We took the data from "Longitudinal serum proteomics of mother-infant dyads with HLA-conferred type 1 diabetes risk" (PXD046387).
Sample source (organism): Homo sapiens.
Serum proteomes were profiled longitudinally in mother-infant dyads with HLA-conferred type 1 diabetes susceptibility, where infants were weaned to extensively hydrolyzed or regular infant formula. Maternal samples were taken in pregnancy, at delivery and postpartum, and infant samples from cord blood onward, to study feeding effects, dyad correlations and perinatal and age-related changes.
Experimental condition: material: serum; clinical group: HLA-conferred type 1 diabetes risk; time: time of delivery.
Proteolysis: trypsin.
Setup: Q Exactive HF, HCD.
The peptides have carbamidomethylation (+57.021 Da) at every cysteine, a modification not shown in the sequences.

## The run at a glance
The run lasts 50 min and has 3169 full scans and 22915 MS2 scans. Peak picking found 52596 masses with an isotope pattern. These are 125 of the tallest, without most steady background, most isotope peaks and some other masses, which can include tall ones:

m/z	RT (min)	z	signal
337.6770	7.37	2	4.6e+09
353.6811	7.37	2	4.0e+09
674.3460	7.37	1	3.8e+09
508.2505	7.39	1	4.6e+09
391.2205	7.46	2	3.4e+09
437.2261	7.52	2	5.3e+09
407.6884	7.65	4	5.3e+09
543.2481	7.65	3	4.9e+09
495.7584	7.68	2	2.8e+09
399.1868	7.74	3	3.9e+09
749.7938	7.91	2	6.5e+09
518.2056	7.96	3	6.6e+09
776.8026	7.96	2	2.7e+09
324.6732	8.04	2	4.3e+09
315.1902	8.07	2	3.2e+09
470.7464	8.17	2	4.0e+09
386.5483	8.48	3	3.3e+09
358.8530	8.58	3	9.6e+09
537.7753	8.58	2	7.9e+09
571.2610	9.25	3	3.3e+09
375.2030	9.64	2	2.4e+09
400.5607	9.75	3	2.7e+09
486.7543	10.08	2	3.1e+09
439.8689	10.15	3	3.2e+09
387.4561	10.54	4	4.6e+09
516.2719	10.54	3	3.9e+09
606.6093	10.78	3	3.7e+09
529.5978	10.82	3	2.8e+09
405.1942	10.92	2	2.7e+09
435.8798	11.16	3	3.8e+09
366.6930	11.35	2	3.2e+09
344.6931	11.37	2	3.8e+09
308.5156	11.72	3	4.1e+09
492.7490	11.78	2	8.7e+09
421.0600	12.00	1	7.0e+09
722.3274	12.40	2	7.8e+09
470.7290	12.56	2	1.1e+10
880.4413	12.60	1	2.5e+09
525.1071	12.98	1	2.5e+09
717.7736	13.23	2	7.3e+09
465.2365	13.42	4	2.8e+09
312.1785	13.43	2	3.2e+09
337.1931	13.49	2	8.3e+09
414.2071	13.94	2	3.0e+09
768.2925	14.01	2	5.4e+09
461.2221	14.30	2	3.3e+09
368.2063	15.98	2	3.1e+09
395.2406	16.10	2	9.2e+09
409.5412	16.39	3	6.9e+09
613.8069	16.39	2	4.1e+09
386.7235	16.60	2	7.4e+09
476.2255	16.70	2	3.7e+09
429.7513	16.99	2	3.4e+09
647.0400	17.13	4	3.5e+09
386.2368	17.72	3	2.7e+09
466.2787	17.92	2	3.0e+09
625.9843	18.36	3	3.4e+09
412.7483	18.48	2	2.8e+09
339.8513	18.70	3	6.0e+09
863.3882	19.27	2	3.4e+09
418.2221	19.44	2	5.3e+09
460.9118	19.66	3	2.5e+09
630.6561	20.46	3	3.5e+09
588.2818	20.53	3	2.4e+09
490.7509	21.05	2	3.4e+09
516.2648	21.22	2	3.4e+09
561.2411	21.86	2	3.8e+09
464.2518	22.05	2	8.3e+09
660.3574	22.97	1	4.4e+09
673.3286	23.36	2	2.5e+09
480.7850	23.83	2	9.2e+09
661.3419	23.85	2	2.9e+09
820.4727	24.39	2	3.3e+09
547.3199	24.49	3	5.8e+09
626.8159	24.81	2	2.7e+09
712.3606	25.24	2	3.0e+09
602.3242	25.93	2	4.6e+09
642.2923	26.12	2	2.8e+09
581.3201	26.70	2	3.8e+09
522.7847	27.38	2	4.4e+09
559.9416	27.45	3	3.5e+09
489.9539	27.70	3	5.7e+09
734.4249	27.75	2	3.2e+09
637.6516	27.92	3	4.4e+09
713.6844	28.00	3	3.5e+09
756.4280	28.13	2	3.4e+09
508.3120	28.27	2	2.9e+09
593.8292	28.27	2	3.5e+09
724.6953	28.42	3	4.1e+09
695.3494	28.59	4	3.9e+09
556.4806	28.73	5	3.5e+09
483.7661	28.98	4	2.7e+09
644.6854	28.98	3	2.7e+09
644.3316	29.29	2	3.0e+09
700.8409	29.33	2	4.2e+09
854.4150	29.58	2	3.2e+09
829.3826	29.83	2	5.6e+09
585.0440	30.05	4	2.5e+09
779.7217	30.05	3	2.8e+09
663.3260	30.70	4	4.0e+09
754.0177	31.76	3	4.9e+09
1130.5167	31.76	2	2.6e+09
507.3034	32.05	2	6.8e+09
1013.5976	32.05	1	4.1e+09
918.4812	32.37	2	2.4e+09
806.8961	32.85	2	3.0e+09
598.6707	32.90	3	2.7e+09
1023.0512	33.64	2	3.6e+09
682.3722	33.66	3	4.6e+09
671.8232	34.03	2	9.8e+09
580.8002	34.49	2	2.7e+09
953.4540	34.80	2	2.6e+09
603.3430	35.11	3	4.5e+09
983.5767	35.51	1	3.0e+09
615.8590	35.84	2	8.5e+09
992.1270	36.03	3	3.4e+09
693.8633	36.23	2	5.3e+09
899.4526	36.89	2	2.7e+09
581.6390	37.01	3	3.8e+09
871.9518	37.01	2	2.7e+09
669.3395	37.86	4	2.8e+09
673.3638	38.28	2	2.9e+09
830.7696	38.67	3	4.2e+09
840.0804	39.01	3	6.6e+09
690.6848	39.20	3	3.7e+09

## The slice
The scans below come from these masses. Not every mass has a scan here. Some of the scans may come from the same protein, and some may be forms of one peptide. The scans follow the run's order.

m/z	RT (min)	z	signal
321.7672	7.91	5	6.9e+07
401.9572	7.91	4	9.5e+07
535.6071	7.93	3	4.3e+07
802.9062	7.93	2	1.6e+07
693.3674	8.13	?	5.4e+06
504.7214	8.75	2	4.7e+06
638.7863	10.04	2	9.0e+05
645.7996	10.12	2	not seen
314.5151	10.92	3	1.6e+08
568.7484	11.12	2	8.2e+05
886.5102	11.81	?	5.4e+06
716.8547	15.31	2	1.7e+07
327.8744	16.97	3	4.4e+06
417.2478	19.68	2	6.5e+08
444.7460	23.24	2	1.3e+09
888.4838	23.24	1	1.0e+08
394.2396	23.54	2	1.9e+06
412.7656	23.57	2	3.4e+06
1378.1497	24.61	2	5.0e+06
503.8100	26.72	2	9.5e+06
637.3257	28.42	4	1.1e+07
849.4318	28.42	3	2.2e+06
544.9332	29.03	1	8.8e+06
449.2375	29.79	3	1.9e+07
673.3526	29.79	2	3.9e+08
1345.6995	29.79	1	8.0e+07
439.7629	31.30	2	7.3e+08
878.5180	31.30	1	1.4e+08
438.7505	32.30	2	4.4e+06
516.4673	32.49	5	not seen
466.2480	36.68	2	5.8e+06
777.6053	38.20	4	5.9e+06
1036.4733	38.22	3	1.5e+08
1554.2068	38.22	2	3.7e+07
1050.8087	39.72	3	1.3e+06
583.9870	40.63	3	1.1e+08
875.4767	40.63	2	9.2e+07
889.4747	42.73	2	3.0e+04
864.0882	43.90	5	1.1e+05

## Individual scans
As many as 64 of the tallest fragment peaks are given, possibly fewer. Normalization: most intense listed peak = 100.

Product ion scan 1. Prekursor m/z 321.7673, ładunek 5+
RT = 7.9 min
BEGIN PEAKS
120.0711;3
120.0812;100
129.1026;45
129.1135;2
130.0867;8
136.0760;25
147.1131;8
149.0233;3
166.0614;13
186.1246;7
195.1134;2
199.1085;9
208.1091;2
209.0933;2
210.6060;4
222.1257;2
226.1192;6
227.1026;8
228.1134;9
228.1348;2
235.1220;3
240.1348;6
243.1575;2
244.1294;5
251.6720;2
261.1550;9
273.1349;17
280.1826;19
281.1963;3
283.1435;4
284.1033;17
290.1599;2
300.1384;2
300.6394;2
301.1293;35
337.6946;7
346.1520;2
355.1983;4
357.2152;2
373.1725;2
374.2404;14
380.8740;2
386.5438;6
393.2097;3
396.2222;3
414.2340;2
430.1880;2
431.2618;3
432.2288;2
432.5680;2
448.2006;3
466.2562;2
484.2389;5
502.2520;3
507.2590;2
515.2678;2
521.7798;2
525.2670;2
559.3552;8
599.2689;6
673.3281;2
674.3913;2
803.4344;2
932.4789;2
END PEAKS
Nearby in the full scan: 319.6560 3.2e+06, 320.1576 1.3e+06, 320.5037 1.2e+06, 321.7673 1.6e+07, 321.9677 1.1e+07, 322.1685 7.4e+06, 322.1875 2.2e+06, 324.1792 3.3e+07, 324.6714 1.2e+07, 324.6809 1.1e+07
Best hit: FYHPEKEDGKLNK (prob. 99%)
What each peak is: 120.0812 immonium F | 129.1026 y1-H2O | 130.0867 y1-NH3 | 136.0760 immonium Y | 147.1131 y1 | 186.1246 internal-GK | 199.1085 internal-PE-CO | 209.0933 internal-PE-H2O | 227.1026 internal-PE | 228.1348 internal-LN | 243.1575 y4-NH3++ | 244.1294 y2-NH3 | 251.6720 y4++ | 261.1550 y2 | 273.1349 internal-YH-CO | 280.1826 y5++ | 283.1435 a2 | 301.1293 internal-YH | 337.6946 y6++ | 355.1983 internal-PEK | 357.2152 y3-NH3 | 373.1725 internal-KED | 374.2404 y3 | 386.5438 y10+++ | 393.2097 y7-H2O++ | 414.2340 internal-DGKL | 430.1880 b3-H2O | 432.2288 y11+++ | 448.2006 b3 | 466.2562 y8++ | 484.2389 internal-PEKE | 521.7798 y9-H2O++ | 559.3552 y5 | 599.2689 internal-PEKED | 674.3913 y6 | 803.4344 y7

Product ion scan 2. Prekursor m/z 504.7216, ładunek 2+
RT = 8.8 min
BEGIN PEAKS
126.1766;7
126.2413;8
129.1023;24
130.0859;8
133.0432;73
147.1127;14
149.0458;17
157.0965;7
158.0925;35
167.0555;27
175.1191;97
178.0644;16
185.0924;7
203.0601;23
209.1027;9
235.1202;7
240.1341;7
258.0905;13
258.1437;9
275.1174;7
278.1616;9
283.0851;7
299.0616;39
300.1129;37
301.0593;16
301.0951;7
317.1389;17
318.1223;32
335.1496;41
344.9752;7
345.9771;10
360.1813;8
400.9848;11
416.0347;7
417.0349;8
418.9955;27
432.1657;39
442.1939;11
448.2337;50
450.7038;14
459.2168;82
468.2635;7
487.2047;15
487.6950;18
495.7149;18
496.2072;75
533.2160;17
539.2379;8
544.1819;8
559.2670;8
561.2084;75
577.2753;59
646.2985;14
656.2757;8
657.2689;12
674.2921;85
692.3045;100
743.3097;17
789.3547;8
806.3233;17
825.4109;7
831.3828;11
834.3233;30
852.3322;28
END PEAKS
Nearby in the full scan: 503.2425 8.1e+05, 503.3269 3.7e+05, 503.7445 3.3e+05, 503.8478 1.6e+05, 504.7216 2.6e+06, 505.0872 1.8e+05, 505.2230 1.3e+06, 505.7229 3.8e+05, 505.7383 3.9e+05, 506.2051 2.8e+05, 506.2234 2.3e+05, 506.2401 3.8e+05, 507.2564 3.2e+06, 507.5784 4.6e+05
Best hit: CRDELCR (prob. 98%)
What each peak is: 133.0432 a1 | 158.0925 y1-NH3 | 175.1191 y1 | 300.1129 b2-NH3 | 317.1389 b2 | 318.1223 y2-NH3 | 335.1496 y2 | 432.1657 b3 | 448.2337 y3 | 495.7149 parent-H2O++ | 496.2072 parent-NH3++ | 533.2160 a4 | 544.1819 b4-NH3 | 559.2670 y4-H2O | 561.2084 b4 | 577.2753 y4 | 646.2985 a5 | 656.2757 b5-H2O | 657.2689 b5-NH3 | 674.2921 b5 | 692.3045 y5 | 806.3233 a6 | 831.3828 y6-NH3 | 834.3233 b6

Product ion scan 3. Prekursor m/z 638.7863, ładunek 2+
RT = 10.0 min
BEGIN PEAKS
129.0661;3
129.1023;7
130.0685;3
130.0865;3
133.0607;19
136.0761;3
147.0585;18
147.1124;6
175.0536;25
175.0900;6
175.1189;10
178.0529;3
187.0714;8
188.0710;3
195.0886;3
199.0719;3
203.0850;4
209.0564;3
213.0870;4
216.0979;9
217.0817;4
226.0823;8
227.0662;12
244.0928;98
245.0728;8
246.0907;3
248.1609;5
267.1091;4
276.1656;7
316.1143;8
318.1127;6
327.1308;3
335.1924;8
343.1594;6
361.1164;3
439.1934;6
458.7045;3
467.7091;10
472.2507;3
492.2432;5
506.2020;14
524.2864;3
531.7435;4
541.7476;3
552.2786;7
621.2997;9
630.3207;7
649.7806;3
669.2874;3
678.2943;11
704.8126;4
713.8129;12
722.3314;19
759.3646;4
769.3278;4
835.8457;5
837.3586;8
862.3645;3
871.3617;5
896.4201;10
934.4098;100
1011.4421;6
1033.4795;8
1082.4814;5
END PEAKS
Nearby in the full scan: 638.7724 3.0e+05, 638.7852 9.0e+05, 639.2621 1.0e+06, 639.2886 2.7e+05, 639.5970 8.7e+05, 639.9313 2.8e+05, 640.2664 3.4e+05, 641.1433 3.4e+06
Best hit: DQVPDTESETR (prob. 99%)
What each peak is: 175.1189 y1 | 199.0719 internal-DT-H2O | 213.0870 internal-PD | 216.0979 a2 | 217.0817 internal-DT | 226.0823 b2-H2O | 227.0662 b2-NH3 | 244.0928 b2 | 276.1656 y2 | 343.1594 b3 | 458.7045 y8-H2O++ | 467.7091 y8++ | 492.2432 y4 | 722.3314 y6 | 837.3586 y7 | 934.4098 y8 | 1033.4795 y9

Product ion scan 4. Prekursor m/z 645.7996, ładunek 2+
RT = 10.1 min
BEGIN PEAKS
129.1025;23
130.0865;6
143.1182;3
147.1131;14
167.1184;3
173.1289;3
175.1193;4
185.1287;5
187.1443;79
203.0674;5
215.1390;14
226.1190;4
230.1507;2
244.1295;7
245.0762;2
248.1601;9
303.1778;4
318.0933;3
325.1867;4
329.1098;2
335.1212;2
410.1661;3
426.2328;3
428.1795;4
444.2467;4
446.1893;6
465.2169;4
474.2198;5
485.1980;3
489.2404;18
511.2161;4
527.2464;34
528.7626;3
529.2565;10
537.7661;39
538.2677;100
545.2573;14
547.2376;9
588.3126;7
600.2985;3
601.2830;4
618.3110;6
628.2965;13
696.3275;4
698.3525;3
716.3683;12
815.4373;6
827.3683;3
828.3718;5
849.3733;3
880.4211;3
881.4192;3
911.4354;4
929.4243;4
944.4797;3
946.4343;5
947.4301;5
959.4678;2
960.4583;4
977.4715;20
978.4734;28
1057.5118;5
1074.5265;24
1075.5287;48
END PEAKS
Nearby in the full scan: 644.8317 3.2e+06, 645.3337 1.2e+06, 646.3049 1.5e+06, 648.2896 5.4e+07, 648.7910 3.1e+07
Best hit: SGSDEVQVGQ(deam)QR (prob. 80%) or SGSDEVQVGQQ(deam)R (prob. 5%)
What each peak is for the leading candidate: 175.1193 y1 | 303.1778 y2 | 329.1098 b4-H2O | 489.2404 y4 | 588.3126 y5 | 716.3683 y6 | 815.4373 y7 | 944.4797 y8

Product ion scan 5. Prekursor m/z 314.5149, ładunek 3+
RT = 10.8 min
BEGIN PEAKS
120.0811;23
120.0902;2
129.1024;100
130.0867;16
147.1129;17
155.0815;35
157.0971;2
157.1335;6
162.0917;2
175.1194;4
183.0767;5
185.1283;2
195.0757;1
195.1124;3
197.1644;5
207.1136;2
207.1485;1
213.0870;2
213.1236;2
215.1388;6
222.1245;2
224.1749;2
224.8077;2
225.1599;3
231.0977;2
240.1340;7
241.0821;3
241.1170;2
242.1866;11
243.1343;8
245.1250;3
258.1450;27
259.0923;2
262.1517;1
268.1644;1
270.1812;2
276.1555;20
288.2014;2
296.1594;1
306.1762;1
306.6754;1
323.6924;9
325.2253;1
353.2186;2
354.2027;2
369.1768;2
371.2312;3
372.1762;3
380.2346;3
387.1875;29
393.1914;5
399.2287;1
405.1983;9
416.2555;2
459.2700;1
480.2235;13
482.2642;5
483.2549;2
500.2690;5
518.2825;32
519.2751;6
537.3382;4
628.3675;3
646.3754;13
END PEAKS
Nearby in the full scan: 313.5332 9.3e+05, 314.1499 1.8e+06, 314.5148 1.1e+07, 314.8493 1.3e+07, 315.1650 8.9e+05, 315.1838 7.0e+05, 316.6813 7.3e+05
Best hit: (pyro)-EALKLEEK (prob. 75%)
What each peak is: 129.1024 y1-H2O | 130.0867 y1-NH3 | 147.1129 y1 | 155.0815 a2 | 157.1335 internal-AL-CO | 183.0767 b2 | 185.1283 internal-AL | 215.1388 internal-LE-CO | 231.0977 internal-EE-CO | 241.0821 internal-EE-H2O | 242.1866 internal-LK | 243.1343 internal-LE | 258.1450 y2-H2O | 259.0923 internal-EE | 268.1644 a3 | 276.1555 y2 | 296.1594 b3 | 323.6924 y5++ | 371.2312 y6-H2O++ | 372.1762 internal-LEE | 380.2346 y6++ | 387.1875 y3-H2O | 405.1983 y3 | 500.2690 y4-H2O | 518.2825 y4 | 537.3382 b5 | 628.3675 y5-H2O | 646.3754 y5

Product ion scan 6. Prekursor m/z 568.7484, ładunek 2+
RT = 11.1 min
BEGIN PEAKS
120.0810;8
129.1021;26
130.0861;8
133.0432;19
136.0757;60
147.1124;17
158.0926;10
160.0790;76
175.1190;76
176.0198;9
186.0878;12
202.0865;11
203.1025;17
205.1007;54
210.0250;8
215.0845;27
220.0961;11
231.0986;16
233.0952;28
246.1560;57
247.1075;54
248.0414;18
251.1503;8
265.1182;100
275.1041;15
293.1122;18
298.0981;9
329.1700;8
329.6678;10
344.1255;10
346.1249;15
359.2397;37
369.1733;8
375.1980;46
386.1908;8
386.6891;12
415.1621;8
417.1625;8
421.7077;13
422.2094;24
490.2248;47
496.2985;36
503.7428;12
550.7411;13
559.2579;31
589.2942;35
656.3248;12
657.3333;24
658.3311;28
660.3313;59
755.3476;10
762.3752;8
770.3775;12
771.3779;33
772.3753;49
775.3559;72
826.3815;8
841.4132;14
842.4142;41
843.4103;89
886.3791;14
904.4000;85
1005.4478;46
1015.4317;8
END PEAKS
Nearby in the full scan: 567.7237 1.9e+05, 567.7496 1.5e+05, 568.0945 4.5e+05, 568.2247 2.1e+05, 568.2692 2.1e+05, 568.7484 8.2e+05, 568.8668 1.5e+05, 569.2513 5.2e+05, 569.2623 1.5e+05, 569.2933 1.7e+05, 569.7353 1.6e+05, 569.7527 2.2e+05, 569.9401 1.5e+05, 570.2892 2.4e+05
Best hit: MTEDAVDAER (prob. 99%)
What each peak is: 158.0926 y1-NH3 | 175.1190 y1 | 205.1007 a2 | 215.0845 b2-H2O | 233.0952 b2 | 344.1255 b3-H2O | 346.1249 internal-TED | 375.1980 y3 | 417.1625 internal-TEDA | 490.2248 y4 | 589.2942 y5 | 660.3313 y6 | 775.3559 y7 | 904.4000 y8 | 1005.4478 y9

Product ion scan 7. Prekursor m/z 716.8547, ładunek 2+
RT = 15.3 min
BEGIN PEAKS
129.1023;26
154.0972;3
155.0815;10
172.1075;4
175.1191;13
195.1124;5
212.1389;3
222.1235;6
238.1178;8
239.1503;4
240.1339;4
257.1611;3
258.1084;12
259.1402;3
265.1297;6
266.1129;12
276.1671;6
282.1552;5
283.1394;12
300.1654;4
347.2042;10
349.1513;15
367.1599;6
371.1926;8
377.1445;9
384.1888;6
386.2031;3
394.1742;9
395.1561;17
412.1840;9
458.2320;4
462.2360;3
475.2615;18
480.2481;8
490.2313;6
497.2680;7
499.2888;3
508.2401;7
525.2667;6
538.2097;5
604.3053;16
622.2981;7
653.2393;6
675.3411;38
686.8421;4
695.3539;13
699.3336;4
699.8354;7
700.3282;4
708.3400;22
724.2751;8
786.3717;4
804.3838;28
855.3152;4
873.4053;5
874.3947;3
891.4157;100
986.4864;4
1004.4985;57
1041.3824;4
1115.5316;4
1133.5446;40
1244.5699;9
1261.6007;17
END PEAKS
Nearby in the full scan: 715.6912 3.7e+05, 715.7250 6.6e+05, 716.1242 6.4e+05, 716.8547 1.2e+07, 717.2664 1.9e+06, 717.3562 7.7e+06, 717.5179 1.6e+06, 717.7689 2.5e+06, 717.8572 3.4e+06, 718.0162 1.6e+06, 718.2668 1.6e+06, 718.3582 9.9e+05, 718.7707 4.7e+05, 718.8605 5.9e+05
Best hit: (carb)-KQELSEAEQATR (prob. 90%)
What each peak is: 172.1075 b1 | 175.1191 y1 | 258.1084 internal-QE | 259.1402 y2-NH3 | 276.1671 y2 | 282.1552 b2-H2O | 283.1394 b2-NH3 | 300.1654 b2 | 347.2042 y3 | 371.1926 internal-QEL | 412.1840 b3-NH3 | 458.2320 y4-NH3 | 475.2615 y4 | 525.2667 b4-NH3 | 604.3053 y5 | 622.2981 y11-H2O++ | 675.3411 y6 | 708.3400 parent-NH3++ | 786.3717 y7-H2O | 804.3838 y7 | 873.4053 y8-H2O | 874.3947 y8-NH3 | 891.4157 y8 | 986.4864 y9-H2O | 1004.4985 y9 | 1115.5316 y10-H2O | 1133.5446 y10 | 1244.5699 y11-NH3 | 1261.6007 y11

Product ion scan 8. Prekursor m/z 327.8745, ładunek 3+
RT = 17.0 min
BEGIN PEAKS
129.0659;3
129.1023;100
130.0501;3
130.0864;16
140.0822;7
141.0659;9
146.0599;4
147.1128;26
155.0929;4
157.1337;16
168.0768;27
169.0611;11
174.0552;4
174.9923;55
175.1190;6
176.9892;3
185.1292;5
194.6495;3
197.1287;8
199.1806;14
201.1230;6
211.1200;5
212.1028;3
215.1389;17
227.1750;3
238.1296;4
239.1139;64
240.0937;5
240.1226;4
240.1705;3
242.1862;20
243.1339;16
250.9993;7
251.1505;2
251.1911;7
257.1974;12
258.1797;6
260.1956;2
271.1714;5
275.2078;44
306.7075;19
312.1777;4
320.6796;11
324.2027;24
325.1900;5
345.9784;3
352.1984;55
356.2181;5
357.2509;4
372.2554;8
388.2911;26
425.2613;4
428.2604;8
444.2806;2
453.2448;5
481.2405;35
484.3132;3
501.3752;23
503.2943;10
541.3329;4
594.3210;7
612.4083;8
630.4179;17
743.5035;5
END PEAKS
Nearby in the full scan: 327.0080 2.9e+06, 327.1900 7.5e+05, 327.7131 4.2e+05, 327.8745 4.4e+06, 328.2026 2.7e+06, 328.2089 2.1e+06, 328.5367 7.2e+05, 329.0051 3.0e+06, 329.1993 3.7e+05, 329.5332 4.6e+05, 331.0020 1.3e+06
Best hit: unknown

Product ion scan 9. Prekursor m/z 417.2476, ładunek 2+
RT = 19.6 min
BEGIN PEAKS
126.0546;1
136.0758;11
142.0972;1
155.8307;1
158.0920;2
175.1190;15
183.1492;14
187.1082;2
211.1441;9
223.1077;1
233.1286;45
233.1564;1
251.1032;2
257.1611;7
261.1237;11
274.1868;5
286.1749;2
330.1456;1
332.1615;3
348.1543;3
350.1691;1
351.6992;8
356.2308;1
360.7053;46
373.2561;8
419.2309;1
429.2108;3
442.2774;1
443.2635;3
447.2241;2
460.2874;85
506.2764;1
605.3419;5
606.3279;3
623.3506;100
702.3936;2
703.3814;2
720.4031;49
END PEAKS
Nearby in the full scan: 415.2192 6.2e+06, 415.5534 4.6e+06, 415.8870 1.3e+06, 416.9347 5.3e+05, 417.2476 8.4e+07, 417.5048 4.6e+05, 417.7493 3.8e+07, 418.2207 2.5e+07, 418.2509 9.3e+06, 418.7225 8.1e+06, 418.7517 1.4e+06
Best hit: LPYSVVR (prob. 50%) or IPYSVVR (prob. 50%)
What each peak is for the leading candidate: 136.0758 immonium Y | 158.0920 y1-NH3 | 175.1190 y1 | 183.1492 a2 | 187.1082 internal-SV | 211.1441 b2 | 223.1077 internal-YS-CO | 233.1286 internal-PY-CO | 251.1032 internal-YS | 257.1611 y2-NH3 | 261.1237 internal-PY | 274.1868 y2 | 286.1749 internal-SVV | 330.1456 internal-PYS-H2O | 332.1615 internal-YSV-H2O | 348.1543 internal-PYS | 350.1691 internal-YSV | 351.6992 y6-H2O++ | 356.2308 y3-NH3 | 360.7053 y6++ | 373.2561 y3 | 442.2774 y4-H2O | 443.2635 y4-NH3 | 447.2241 internal-PYSV | 460.2874 y4 | 605.3419 y5-H2O | 606.3279 y5-NH3 | 623.3506 y5 | 702.3936 y6-H2O | 703.3814 y6-NH3 | 720.4031 y6

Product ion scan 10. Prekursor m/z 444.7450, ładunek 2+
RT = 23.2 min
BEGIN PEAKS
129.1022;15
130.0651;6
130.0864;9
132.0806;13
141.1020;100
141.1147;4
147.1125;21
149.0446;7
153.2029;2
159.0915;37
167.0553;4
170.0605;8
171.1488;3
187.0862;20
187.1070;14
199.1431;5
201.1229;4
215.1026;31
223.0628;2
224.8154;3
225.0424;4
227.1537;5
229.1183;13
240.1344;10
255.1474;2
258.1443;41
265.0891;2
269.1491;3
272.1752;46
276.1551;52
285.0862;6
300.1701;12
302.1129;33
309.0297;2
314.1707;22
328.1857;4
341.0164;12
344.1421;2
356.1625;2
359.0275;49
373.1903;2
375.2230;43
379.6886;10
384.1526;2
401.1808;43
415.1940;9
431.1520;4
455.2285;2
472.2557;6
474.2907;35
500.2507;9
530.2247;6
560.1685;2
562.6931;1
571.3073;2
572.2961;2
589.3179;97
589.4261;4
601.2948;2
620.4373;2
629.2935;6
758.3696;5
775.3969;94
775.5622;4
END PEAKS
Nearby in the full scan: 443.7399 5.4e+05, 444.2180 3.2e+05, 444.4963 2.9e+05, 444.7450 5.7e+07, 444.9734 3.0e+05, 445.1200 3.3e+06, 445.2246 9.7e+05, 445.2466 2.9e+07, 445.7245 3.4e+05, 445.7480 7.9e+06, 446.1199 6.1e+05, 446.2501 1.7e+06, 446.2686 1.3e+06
Best hit: IWDVVEK (prob. 99%)
What each peak is: 129.1022 y1-H2O | 130.0864 y1-NH3 | 147.1125 y1 | 159.0915 immonium W | 171.1488 internal-VV-CO | 187.1070 internal-DV-CO | 199.1431 internal-VV | 201.1229 internal-VE-CO | 215.1026 internal-DV | 229.1183 internal-VE | 258.1443 y2-H2O | 272.1752 a2 | 276.1551 y2 | 300.1701 b2 | 302.1129 internal-WD | 314.1707 internal-DVV | 328.1857 internal-VVE | 375.2230 y3 | 379.6886 y6-NH3++ | 401.1808 internal-WDV | 415.1940 b3 | 474.2907 y4 | 500.2507 internal-WDVV | 571.3073 y5-H2O | 572.2961 y5-NH3 | 589.3179 y5 | 758.3696 y6-NH3 | 775.3969 y6

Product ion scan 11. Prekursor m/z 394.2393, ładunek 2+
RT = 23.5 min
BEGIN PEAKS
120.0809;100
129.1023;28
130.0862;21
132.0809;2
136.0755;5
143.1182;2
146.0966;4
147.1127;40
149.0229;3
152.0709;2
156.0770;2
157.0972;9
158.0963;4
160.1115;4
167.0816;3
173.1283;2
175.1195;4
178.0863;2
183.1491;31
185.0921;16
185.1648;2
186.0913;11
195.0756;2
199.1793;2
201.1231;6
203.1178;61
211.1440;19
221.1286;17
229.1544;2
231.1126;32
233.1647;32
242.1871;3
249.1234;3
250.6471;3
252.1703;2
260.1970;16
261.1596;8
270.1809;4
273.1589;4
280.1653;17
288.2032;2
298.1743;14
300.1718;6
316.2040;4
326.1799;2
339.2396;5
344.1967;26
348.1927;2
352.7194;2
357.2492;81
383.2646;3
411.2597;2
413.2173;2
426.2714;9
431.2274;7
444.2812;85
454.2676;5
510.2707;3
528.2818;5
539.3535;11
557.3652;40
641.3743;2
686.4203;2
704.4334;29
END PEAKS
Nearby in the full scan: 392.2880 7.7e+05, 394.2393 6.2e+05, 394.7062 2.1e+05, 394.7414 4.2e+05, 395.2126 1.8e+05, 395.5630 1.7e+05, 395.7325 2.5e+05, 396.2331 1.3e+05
Best hit: T(-h2o)FISPIK (prob. 90%)
What each peak is: 120.0809 immonium F | 129.1023 y1-H2O | 130.0862 y1-NH3 | 147.1127 y1 | 157.0972 internal-SP-CO | 167.0816 internal-SP-H2O | 173.1283 internal-IS-CO | 183.1491 internal-PI-CO | 185.0921 internal-SP | 201.1231 internal-IS | 203.1178 a2 | 211.1440 internal-PI | 231.1126 b2 | 233.1647 internal-FI-CO | 242.1871 y2-H2O | 260.1970 y2 | 261.1596 internal-FI | 270.1809 y5-H2O++ | 280.1653 internal-ISP-H2O | 298.1743 internal-ISP | 316.2040 a3 | 339.2396 y3-H2O | 344.1967 b3 | 348.1927 internal-FIS | 352.7194 y6++ | 357.2492 y3 | 411.2597 internal-ISPI | 413.2173 b4-H2O | 426.2714 y4-H2O | 431.2274 b4 | 444.2812 y4 | 510.2707 b5-H2O | 528.2818 b5 | 539.3535 y5-H2O | 557.3652 y5 | 686.4203 y6-H2O | 704.4334 y6

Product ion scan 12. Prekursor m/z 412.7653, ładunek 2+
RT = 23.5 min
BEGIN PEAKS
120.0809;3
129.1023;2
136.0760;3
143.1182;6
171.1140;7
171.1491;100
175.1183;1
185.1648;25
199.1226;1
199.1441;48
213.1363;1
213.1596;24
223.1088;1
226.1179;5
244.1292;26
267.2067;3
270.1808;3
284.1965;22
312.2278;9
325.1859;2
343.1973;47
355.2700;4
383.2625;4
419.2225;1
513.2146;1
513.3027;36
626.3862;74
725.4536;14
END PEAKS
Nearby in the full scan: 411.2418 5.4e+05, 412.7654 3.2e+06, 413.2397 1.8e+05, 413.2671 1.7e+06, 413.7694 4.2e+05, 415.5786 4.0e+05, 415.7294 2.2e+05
Best hit: VVLVAVD(-h2o)K (prob. 85%)
What each peak is: 129.1023 y1-H2O | 143.1182 internal-VA-CO | 171.1140 internal-VA | 171.1491 a2 | 185.1648 internal-VL-CO | 199.1441 b2 | 213.1596 internal-VL | 226.1179 y2-H2O | 244.1292 y2 | 270.1808 internal-VAV | 284.1965 internal-LVA | 312.2278 b3 | 325.1859 y3-H2O | 343.1973 y3 | 383.2625 internal-VLVA | 513.3027 y5 | 626.3862 y6 | 725.4536 y7

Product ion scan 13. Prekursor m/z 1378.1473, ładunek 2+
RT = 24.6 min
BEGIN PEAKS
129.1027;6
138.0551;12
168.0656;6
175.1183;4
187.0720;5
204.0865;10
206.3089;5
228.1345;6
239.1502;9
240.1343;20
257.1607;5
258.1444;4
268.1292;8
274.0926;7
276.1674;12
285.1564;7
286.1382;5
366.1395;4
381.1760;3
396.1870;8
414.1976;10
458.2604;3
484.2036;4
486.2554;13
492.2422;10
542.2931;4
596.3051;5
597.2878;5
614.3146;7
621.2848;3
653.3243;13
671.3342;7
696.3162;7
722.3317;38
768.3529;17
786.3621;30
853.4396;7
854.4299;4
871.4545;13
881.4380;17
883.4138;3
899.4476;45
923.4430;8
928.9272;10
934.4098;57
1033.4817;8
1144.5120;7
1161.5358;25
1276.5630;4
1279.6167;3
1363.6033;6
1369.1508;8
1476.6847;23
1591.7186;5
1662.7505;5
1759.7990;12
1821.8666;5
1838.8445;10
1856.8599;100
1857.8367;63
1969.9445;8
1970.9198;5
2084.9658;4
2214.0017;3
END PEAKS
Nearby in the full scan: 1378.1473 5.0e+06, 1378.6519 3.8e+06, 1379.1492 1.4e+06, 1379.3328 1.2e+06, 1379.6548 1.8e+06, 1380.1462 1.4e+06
Compared with scan 3, the neutral mass is about 1478.72 Da heavier. The peaks in common include scan 3's y1, y2, y4, y6, y8 and y9. Shifted by that mass: that scan's b3 to 1821.8666 (b17 here).
Best hit: EGVQKEDIPPADLSDQVPDTESETR (prob. 99%)
What each peak is: 175.1183 y1 | 187.0720 b2 | 228.1345 internal-VQ | 257.1607 internal-QK | 258.1444 a3 | 268.1292 b3-H2O | 276.1674 y2 | 285.1564 internal-GVQ | 286.1382 b3 | 381.1760 internal-PPAD | 396.1870 b4-H2O | 414.1976 b4 | 486.2554 internal-KEDI | 492.2422 y4 | 542.2931 b5 | 621.2848 y5 | 653.3243 b6-H2O | 671.3342 b6 | 722.3317 y6 | 768.3529 b7-H2O | 786.3621 b7 | 871.4545 a8 | 881.4380 b8-H2O | 899.4476 b8 | 928.9272 y17++ | 934.4098 y8 | 1033.4817 y9 | 1144.5120 y10-NH3 | 1161.5358 y10 | 1276.5630 y11 | 1279.6167 b12 | 1363.6033 y12 | 1369.1508 parent-H2O++ | 1476.6847 y13 | 1591.7186 y14 | 1662.7505 y15 | 1759.7990 y16 | 1821.8666 b17 | 1838.8445 y17-H2O | 1856.8599 y17 | 1969.9445 y18 | 2084.9658 y19 | 2214.0017 y20

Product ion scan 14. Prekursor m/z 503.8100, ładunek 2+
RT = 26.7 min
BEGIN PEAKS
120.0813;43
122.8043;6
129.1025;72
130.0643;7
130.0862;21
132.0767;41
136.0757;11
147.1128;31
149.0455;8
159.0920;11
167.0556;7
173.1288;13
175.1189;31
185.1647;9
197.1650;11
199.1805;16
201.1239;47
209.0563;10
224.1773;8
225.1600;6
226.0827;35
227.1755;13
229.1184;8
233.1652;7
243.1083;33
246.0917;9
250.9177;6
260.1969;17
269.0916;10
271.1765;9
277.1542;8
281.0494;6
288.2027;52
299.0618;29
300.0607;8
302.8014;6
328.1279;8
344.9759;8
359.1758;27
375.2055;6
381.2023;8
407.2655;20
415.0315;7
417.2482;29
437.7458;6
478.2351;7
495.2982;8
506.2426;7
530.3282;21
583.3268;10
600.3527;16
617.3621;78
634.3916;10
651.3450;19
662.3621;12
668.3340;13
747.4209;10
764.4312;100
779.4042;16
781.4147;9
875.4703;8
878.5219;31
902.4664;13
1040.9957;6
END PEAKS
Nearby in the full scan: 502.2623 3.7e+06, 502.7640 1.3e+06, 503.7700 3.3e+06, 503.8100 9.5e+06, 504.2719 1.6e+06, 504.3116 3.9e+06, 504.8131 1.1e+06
Best hit: KLMNIFLK (prob. 99%)
What each peak is: 120.0813 immonium F | 129.1025 y1-H2O | 130.0862 y1-NH3 | 147.1128 y1 | 224.1773 b2-H2O | 225.1600 b2-NH3 | 260.1969 y2 | 359.1758 internal-LMN | 375.2055 internal-NIF | 407.2655 y3 | 495.2982 parent-NH3++ | 506.2426 internal-MNIF | 583.3268 b5-NH3 | 600.3527 b5 | 617.3621 y5-NH3 | 634.3916 y5 | 747.4209 b6 | 878.5219 y7

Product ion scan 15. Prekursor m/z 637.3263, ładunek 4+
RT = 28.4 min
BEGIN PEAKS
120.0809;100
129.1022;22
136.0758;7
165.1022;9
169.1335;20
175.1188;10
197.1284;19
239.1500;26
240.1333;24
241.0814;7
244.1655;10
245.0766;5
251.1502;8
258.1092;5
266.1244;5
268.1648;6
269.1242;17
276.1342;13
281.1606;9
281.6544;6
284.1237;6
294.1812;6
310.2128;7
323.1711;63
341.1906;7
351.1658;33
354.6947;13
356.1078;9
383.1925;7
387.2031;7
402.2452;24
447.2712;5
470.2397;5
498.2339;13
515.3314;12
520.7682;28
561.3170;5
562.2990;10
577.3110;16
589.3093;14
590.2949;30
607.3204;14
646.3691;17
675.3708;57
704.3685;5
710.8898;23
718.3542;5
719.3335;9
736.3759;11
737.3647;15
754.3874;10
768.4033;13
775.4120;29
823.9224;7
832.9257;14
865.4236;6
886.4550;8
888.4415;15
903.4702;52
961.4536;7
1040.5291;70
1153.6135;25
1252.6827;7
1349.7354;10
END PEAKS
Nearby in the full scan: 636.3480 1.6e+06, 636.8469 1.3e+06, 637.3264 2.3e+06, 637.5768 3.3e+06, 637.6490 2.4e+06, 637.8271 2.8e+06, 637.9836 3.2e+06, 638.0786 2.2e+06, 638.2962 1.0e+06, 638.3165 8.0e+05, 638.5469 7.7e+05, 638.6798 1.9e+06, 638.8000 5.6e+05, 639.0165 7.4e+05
Best hit: QKPD(-h2o)GVFQEDAPVIHQEMIGGLR (prob. 85%)
What each peak is: 120.0809 b2-H2O++ | 169.1335 internal-PV-CO | 175.1188 y1 | 197.1284 internal-PV | 239.1500 b2-H2O | 240.1333 b2-NH3 | 245.0766 internal-ED | 251.1502 internal-IH | 258.1092 internal-QE | 266.1244 internal-HQ | 268.1648 internal-APV | 276.1342 internal-FQ | 284.1237 internal-DAP | 310.2128 internal-PVI | 323.1711 internal-KPD(-h2o) | 351.1658 internal-PD(-h2o)GV | 383.1925 internal-DAPV | 402.2452 y4 | 447.2712 internal-PVIH | 498.2339 internal-PD(-h2o)GVF | 515.3314 y5 | 520.7682 y9++ | 577.3110 y10++ | 589.3093 b6-H2O | 590.2949 b6-NH3 | 607.3204 b6 | 646.3691 y6 | 675.3708 y12++ | 704.3685 internal-PVIHQE | 710.8898 y13++ | 736.3759 b7-H2O | 737.3647 b7-NH3 | 754.3874 b7 | 768.4033 y14++ | 775.4120 y7 | 823.9224 y15-H2O++ | 832.9257 y15++ | 865.4236 b8-NH3 | 888.4415 y16-NH3++ | 903.4702 y8 | 1040.5291 y9 | 1153.6135 y10 | 1252.6827 y11 | 1349.7354 y12

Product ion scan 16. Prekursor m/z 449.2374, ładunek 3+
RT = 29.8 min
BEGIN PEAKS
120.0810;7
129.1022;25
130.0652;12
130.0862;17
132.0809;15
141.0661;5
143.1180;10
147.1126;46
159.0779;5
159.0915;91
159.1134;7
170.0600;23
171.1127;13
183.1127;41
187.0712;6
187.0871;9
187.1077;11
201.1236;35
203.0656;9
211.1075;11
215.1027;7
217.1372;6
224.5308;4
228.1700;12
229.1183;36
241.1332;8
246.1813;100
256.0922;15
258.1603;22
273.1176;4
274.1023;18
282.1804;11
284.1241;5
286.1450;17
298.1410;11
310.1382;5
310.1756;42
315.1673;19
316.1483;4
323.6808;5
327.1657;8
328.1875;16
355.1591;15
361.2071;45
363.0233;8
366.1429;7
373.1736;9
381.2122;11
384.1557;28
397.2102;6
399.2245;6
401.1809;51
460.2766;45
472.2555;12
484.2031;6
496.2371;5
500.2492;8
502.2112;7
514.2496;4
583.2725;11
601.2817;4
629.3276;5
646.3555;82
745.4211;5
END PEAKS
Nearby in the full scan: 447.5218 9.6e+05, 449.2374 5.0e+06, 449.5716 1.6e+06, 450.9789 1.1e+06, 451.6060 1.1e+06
Best hit: EVVADSVWVDVK (prob. 99%)
What each peak is: 129.1022 y1-H2O | 130.0862 y1-NH3 | 143.1180 internal-VA-CO | 147.1126 y1 | 159.0779 internal-AD-CO | 159.0915 immonium W | 159.1134 internal-SV-CO | 171.1127 internal-VA | 187.0712 internal-AD | 187.1077 internal-SV | 201.1236 a2 | 203.0656 internal-DS | 211.1075 b2-H2O | 215.1027 internal-VD | 228.1700 y2-H2O | 229.1183 b2 | 246.1813 y2 | 256.0922 internal-ADS-H2O | 274.1023 internal-ADS | 310.1756 b3-H2O | 315.1673 y5-NH3++ | 323.6808 y5++ | 328.1875 b3 | 361.2071 y3 | 373.1736 internal-VADS | 381.2122 b4-H2O | 399.2245 b4 | 401.1809 internal-WVD | 460.2766 y4 | 472.2555 internal-SVWV | 496.2371 b5-H2O | 500.2492 internal-VWVD | 514.2496 b5 | 583.2725 b6-H2O | 601.2817 b6 | 629.3276 y5-NH3 | 646.3555 y5 | 745.4211 y6

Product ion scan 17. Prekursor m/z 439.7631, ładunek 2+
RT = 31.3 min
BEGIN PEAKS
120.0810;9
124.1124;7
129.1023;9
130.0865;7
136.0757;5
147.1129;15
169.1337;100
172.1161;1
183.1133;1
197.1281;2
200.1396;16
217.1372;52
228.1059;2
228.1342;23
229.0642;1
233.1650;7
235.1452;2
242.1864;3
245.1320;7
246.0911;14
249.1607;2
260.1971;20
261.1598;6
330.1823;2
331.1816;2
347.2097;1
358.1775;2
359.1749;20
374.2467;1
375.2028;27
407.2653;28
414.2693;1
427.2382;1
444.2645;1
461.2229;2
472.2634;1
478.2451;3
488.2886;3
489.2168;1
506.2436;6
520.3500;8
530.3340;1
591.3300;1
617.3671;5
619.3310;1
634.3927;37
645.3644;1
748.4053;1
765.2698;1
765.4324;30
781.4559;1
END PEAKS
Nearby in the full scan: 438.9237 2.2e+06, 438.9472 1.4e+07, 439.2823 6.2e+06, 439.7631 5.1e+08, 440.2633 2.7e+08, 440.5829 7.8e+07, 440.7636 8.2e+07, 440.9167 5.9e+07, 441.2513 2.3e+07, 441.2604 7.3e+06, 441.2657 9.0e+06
Relative to scan 14, the neutral mass is about 128.09 Da lighter. The peaks in common include that scan's y1, y2, y3 and y5. Moved by the same mass: that scan's b5 to 472.2634 (b4 here), b6 to 619.3310 (b5 here).
Best hit: LMNIFLK (prob. 99%)
What each peak is: 120.0810 immonium F | 129.1023 y1-H2O | 130.0865 y1-NH3 | 147.1129 y1 | 200.1396 internal-NI-CO | 217.1372 a2 | 228.1342 internal-NI | 233.1650 internal-IF-CO | 242.1864 y2-H2O | 245.1320 b2 | 246.0911 internal-MN | 260.1971 y2 | 261.1598 internal-IF | 331.1816 a3 | 359.1749 b3 | 374.2467 internal-IFL | 375.2028 internal-NIF | 407.2653 y3 | 444.2645 a4 | 472.2634 b4 | 488.2886 internal-NIFL | 506.2436 internal-MNIF | 520.3500 y4 | 591.3300 a5 | 617.3671 y5-NH3 | 619.3310 b5 | 634.3927 y5 | 748.4053 y6-NH3 | 765.4324 y6

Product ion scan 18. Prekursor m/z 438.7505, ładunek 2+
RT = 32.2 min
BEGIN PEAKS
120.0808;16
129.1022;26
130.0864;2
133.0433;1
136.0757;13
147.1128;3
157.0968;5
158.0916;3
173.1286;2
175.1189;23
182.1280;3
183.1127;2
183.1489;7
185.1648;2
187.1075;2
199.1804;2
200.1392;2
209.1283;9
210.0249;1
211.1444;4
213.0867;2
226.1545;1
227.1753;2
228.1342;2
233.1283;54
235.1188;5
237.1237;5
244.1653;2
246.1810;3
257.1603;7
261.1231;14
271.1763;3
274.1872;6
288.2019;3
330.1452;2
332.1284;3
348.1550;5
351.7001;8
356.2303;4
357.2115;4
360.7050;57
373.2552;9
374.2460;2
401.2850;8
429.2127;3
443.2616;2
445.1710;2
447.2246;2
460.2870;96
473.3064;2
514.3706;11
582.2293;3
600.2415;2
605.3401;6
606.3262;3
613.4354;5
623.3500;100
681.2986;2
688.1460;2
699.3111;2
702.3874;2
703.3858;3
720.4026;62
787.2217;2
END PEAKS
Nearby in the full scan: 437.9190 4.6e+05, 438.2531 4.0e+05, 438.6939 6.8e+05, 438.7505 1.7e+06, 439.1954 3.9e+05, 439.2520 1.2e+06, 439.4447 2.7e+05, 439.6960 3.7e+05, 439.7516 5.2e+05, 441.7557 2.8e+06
Best hit: (carb)-LPYSVVR (prob. 45%) or (carb)-IPYSVVR (prob. 45%)
What each peak is for the leading candidate: 129.1022 a1 | 136.0757 immonium Y | 157.0968 b1 | 158.0916 y1-NH3 | 175.1189 y1 | 187.1075 internal-SV | 226.1545 a2 | 233.1283 internal-PY-CO | 257.1603 y2-NH3 | 261.1231 internal-PY | 274.1872 y2 | 330.1452 internal-PYS-H2O | 348.1550 internal-PYS | 351.7001 y6-H2O++ | 356.2303 y3-NH3 | 360.7050 y6++ | 373.2552 y3 | 443.2616 y4-NH3 | 447.2246 internal-PYSV | 460.2870 y4 | 605.3401 y5-H2O | 606.3262 y5-NH3 | 623.3500 y5 | 702.3874 b6 | 720.4026 y6

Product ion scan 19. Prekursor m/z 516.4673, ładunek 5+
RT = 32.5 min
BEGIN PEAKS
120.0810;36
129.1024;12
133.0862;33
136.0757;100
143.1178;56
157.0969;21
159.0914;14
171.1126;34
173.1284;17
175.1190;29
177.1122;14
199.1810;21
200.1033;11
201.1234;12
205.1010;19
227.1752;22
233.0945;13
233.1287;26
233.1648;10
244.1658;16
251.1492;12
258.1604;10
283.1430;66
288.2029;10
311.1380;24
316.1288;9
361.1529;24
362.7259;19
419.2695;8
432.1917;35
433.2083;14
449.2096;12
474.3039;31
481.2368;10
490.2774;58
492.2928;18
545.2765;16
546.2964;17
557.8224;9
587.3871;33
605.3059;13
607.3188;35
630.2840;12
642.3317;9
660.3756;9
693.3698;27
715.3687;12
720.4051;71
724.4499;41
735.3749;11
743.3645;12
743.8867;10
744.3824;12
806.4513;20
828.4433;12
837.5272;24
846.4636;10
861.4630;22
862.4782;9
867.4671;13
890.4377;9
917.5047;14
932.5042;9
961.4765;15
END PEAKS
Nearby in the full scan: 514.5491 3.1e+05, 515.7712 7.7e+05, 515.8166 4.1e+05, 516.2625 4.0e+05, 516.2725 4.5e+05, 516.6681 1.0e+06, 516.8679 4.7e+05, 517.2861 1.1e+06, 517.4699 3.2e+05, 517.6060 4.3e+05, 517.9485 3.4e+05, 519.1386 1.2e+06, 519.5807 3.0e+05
Best hit: TMQALPYSTVGNSNNYLHLSVLR (prob. 99%)
What each peak is: 136.0757 immonium Y | 175.1190 y1 | 205.1010 a2 | 233.0945 b2 | 288.2029 y2 | 361.1529 b3 | 362.7259 y6++ | 419.2695 y7++ | 432.1917 b4 | 474.3039 y4 | 492.2928 y8-NH3++ | 545.2765 b5 | 557.8224 y9++ | 587.3871 y5 | 642.3317 b6 | 715.3687 y12++ | 724.4499 y6 | 735.3749 y13-NH3++ | 743.8867 y13++ | 744.3824 y13++ M+1 | 837.5272 y7

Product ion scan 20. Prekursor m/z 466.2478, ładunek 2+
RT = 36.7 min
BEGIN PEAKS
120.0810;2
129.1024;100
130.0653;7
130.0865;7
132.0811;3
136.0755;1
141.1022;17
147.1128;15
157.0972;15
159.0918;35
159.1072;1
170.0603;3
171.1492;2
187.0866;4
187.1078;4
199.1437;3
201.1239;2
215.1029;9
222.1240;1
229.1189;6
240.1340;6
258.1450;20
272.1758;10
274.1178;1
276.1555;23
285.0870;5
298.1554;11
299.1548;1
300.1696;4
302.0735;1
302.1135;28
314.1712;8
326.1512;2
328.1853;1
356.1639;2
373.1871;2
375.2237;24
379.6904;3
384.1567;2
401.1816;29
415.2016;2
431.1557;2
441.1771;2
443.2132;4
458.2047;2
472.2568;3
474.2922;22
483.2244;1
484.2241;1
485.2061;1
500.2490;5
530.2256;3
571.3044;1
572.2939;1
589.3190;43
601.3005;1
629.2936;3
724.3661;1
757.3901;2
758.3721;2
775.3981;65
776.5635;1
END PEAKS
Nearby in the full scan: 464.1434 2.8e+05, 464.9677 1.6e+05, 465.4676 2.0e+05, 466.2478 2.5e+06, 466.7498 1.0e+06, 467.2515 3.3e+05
Against scan 10, this peptide measures about 43.01 Da heavier. Recurring here: scan 10's y1, y2, y3, y4, y5 and y6. Shifted by that mass: scan 10's b3 to 458.2047.
Best hit: (carb)-IWDVVEK (prob. 75%)
What each peak is: 129.1024 a1 | 130.0865 y1-NH3 | 147.1128 y1 | 157.0972 b1 | 159.0918 immonium W | 171.1492 internal-VV-CO | 187.1078 internal-DV-CO | 199.1437 internal-VV | 201.1239 internal-VE-CO | 215.1029 internal-DV | 229.1189 internal-VE | 258.1450 y2-H2O | 274.1178 internal-WD-CO | 276.1555 y2 | 302.1135 internal-WD | 314.1712 internal-DVV | 328.1853 internal-VVE | 375.2237 y3 | 379.6904 y6-NH3++ | 401.1816 internal-WDV | 443.2132 internal-DVVE | 458.2047 b3 | 474.2922 y4 | 500.2490 internal-WDVV | 571.3044 y5-H2O | 572.2939 y5-NH3 | 589.3190 y5 | 757.3901 y6-H2O | 758.3721 y6-NH3 | 775.3981 y6

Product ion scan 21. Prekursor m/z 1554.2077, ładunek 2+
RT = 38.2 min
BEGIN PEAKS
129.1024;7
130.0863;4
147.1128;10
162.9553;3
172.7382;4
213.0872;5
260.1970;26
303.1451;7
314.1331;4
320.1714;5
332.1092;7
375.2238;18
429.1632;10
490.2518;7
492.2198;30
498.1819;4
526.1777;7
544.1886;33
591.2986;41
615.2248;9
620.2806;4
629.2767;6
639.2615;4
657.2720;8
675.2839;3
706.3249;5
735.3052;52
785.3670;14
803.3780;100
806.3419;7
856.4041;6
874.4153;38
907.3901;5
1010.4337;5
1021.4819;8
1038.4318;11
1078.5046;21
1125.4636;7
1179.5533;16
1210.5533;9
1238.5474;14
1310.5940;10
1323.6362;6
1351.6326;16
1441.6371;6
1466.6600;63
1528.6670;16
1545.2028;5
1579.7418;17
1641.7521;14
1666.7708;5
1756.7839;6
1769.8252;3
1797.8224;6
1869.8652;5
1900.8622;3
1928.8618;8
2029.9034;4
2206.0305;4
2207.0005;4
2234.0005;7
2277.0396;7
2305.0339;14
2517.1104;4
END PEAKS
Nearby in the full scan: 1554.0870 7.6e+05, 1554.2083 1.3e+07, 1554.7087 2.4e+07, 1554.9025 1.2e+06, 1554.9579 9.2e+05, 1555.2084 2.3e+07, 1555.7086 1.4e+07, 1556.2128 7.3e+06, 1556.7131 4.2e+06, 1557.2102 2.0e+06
Best hit: YRGDQDATMSILDISMMTGFAPDTDDLK (prob. 99%)
What each peak is: 129.1024 y1-H2O | 130.0863 y1-NH3 | 147.1128 y1 | 213.0872 internal-PD | 260.1970 y2 | 303.1451 b2-NH3 | 314.1331 internal-PDT | 320.1714 b2 | 332.1092 internal-DTD | 375.2238 y3 | 429.1632 internal-PDTD | 490.2518 y4 | 492.2198 b4 | 544.1886 internal-PDTDD | 591.2986 y5 | 620.2806 b5 | 657.2720 internal-PDTDDL | 706.3249 y6 | 735.3052 b6 | 785.3670 y7-H2O | 803.3780 y7 | 806.3419 b7 | 856.4041 y8-H2O | 874.4153 y8 | 907.3901 b8 | 1010.4337 a9 | 1021.4819 y9 | 1038.4318 b9 | 1078.5046 y10 | 1125.4636 b10 | 1179.5533 y11 | 1210.5533 a11 | 1238.5474 b11 | 1310.5940 y12 | 1323.6362 a12 | 1351.6326 b12 | 1441.6371 y13 | 1466.6600 b13 | 1528.6670 y14 | 1545.2028 parent-H2O++ | 1579.7418 b14 | 1641.7521 y15 | 1666.7708 b15 | 1756.7839 y16 | 1769.8252 a16 | 1797.8224 b16 | 1869.8652 y17 | 1900.8622 a17 | 1928.8618 b17 | 2029.9034 b18 | 2234.0005 b20 | 2277.0396 a21 | 2305.0339 b21 | 2517.1104 b23

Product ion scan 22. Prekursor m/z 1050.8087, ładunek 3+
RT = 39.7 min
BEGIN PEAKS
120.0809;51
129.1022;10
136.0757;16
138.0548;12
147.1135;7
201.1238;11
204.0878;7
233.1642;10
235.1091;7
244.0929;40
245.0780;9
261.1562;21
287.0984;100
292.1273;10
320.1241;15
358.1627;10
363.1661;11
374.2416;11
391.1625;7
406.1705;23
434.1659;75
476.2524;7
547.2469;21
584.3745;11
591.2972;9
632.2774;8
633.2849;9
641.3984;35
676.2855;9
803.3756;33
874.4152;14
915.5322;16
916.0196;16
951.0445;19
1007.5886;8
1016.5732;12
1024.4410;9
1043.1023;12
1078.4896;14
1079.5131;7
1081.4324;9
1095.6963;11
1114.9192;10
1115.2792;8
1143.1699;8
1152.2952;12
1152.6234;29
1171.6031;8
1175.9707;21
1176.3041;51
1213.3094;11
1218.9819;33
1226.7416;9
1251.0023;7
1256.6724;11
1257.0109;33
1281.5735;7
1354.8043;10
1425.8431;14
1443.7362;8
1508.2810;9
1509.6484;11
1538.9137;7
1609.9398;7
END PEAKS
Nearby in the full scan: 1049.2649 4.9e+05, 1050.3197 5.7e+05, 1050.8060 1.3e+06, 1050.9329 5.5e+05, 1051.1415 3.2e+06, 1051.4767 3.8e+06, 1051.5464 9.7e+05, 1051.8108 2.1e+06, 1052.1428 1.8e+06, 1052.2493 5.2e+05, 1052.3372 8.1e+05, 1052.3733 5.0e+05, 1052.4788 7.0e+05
Best hit: no reliable match

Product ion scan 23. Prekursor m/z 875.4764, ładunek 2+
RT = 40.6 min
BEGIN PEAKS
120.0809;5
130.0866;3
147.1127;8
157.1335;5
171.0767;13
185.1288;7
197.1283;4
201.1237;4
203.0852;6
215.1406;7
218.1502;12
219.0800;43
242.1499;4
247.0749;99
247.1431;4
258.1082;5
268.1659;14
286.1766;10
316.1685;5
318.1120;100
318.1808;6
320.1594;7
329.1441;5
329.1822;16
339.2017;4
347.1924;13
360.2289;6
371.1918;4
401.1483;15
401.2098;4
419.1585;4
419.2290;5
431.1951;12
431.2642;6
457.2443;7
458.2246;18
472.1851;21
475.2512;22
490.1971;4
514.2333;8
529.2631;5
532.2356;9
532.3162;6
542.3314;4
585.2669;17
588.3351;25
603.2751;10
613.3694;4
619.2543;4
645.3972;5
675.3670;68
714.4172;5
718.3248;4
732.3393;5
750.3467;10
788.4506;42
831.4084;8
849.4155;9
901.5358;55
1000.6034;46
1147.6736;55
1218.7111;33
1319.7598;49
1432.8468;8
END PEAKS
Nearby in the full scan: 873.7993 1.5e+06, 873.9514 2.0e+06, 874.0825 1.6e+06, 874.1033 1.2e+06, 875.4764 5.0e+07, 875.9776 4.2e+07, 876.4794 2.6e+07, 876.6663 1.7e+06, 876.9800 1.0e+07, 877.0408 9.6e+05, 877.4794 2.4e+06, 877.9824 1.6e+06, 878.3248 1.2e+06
Best hit: DMALTAFVLISLQEAK (prob. 99%)
What each peak is: 120.0809 immonium F | 130.0866 y1-NH3 | 147.1127 y1 | 157.1335 internal-AL-CO | 185.1288 internal-AL | 197.1283 internal-LT-H2O | 201.1237 y2-NH3 | 203.0852 internal-MA | 215.1406 internal-LT | 218.1502 y2 | 219.0800 a2 | 242.1499 internal-LQ | 247.0749 b2 | 247.1431 internal-FV | 258.1082 internal-QE | 268.1659 internal-ALT-H2O | 286.1766 internal-ALT | 316.1685 internal-MAL | 318.1120 b3 | 318.1808 internal-AFV | 320.1594 internal-TAF | 329.1441 internal-QEA | 329.1822 y3-H2O | 347.1924 y3 | 360.2289 internal-FVL | 371.1918 internal-LQE | 419.2290 internal-TAFV | 431.1951 b4 | 431.2642 internal-AFVL | 457.2443 y4-H2O | 458.2246 y4-NH3 | 475.2512 y4 | 514.2333 b5-H2O | 585.2669 b6-H2O | 588.3351 y5 | 603.2751 b6 | 675.3670 y6 | 732.3393 b7-H2O | 750.3467 b7 | 788.4506 y7 | 831.4084 b8-H2O | 849.4155 b8 | 901.5358 y8 | 1000.6034 y9 | 1147.6736 y10 | 1218.7111 y11 | 1319.7598 y12 | 1432.8468 y13

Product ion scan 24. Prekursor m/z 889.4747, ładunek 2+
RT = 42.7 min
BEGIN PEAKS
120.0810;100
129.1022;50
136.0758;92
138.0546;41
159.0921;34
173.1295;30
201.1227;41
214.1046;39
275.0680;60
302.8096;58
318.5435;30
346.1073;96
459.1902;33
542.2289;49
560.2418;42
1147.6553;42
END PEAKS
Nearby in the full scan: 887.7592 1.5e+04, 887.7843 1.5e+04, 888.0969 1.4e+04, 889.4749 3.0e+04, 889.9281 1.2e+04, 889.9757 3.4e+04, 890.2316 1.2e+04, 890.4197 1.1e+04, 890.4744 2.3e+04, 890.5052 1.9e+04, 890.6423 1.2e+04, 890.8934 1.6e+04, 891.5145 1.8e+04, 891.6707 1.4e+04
Best hit: (fo)-DMALTAFVLISLQEAK (prob. 40%)
What each peak is: 120.0810 immonium F | 129.1022 y1-H2O | 201.1227 y2-NH3 | 275.0680 b2 | 346.1073 b3 | 459.1902 b4 | 542.2289 b5-H2O | 560.2418 b5 | 1147.6553 y10

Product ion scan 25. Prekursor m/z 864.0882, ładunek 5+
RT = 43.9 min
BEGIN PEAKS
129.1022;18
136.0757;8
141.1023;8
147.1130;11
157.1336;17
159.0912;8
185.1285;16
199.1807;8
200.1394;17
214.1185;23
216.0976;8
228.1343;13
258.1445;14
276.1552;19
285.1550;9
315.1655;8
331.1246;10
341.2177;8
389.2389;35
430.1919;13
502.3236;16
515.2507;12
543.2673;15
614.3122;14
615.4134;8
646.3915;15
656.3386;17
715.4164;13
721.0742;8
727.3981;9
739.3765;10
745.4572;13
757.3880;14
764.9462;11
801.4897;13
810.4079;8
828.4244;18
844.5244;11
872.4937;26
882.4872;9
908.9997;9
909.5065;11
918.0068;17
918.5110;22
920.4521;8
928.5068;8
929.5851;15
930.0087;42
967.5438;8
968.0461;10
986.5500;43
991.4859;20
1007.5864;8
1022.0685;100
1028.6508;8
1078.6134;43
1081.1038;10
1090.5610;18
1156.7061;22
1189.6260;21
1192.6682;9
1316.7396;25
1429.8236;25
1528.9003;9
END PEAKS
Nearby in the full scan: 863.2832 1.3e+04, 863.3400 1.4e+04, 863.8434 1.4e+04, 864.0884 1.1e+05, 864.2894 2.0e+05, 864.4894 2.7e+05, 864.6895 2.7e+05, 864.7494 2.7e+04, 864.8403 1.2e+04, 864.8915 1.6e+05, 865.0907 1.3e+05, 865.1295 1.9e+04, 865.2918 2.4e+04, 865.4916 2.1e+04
Best hit: APSTWLTAYVVKVFSLAVNLIAIDSQVLCGAVKWLILEK (prob. 99%)
What each peak is: 129.1022 y1-H2O | 136.0757 immonium Y | 141.1023 a2 | 147.1130 y1 | 157.1336 internal-LA-CO | 159.0912 immonium W | 185.1285 internal-LA | 214.1185 internal-VN | 216.0976 internal-SQ | 228.1343 a3 | 258.1445 y2-H2O | 276.1552 y2 | 285.1550 internal-AVN | 315.1655 internal-SQV | 331.1246 internal-DSQ | 341.2177 internal-NLI | 389.2389 y3 | 430.1919 internal-DSQV | 502.3236 y4 | 615.4134 y5 | 656.3386 b6 | 715.4164 y12++ | 739.3765 b7-H2O | 757.3880 b7 | 764.9462 y13++ | 801.4897 y6 | 810.4079 b8-H2O | 828.4244 b8 | 872.4937 y15++ | 882.4872 b16++ | 908.9997 b17-H2O++ | 909.5065 b17-H2O++ M+1 | 918.0068 b17++ | 918.5110 b17++ M+1 | 929.5851 y7 | 930.0087 y16++ | 967.5438 b18++ | 968.0461 b18++ M+1 | 986.5500 y17++ | 991.4859 b9 | 1022.0685 y18++ | 1028.6508 y8 | 1078.6134 y19++ | 1081.1038 b20++ | 1090.5610 b10 | 1156.7061 y10 | 1189.6260 b11 | 1316.7396 y11 | 1429.8236 y12 | 1528.9003 y13

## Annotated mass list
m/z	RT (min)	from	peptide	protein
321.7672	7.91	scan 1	FYHPEKEDGKLNK	C3
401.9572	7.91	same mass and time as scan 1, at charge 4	FYHPEKEDGKLNK	C3
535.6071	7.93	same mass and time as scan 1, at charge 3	FYHPEKEDGKLNK	C3
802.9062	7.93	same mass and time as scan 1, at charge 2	FYHPEKEDGKLNK	C3
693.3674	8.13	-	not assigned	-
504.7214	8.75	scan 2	CRDELCR	C3
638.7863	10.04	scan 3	DQVPDTESETR	C3
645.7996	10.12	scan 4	SGSDEVQVGQ(deam)QR (site uncertain)	C3
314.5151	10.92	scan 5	(pyro)-EALKLEEK (uncertain)	C3, if the peptide is right
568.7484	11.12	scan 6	MTEDAVDAER	C3
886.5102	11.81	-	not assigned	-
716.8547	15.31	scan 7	(carb)-KQELSEAEQATR	C3
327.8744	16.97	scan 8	not assigned	-
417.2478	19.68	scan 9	LPYSVVR (I or L uncertain)	C3 (or a close relative)
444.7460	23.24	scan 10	IWDVVEK	C3
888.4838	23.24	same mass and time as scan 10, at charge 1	IWDVVEK	C3
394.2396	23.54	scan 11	T(-h2o)FISPIK	C3
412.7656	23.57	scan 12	VVLVAVD(-h2o)K	C3
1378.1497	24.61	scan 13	EGVQKEDIPPADLSDQVPDTESETR	C3
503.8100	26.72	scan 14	KLMNIFLK	C3
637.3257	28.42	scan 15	QKPD(-h2o)GVFQEDAPVIHQEMIGGLR	C3
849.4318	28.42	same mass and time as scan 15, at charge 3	QKPD(-h2o)GVFQEDAPVIHQEMIGGLR	C3
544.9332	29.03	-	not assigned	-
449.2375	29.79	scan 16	EVVADSVWVDVK	C3
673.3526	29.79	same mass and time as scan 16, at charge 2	EVVADSVWVDVK	C3
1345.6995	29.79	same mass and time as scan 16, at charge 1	EVVADSVWVDVK	C3
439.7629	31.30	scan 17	LMNIFLK	C3
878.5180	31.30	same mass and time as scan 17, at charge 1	LMNIFLK	C3
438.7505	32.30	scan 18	(carb)-LPYSVVR (I or L uncertain)	C3 (or a close relative)
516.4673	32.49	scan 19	TMQALPYSTVGNSNNYLHLSVLR	C3
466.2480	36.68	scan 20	(carb)-IWDVVEK (uncertain)	C3, if the peptide is right
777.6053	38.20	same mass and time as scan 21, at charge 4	YRGDQDATMSILDISMMTGFAPDTDDLK	C3
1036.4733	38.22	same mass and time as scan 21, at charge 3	YRGDQDATMSILDISMMTGFAPDTDDLK	C3
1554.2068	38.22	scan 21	YRGDQDATMSILDISMMTGFAPDTDDLK	C3
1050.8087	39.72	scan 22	not assigned	-
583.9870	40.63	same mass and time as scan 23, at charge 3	DMALTAFVLISLQEAK	C3
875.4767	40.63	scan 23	DMALTAFVLISLQEAK	C3
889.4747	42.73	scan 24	(fo)-DMALTAFVLISLQEAK (only a guess)	C3, if the peptide is right
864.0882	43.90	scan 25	APSTWLTAYVVKVFSLAVNLIAIDSQVLCGAVKWLILEK	C3

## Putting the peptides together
- Scans 1, 2, 3, 4, 6, 7, 9, 10, 11, 12, 13, 14, 15, 16, 17, 18, 19, 21, 23 and 25: 19 peptides of Complement C3 (C3, P01024). These scans cover residues 428-462, 545-556, 593-600, 616-622, 789-796, 835-841, 955-979, 990-999, 1073-1134, 1140-1155, 1392-1419, 1492-1504, 1506-1512 and 1571-1589 of its 1663 residues. 1 of the peptides could also come from a close relative. Scans 5, 20 and 24 may belong here too.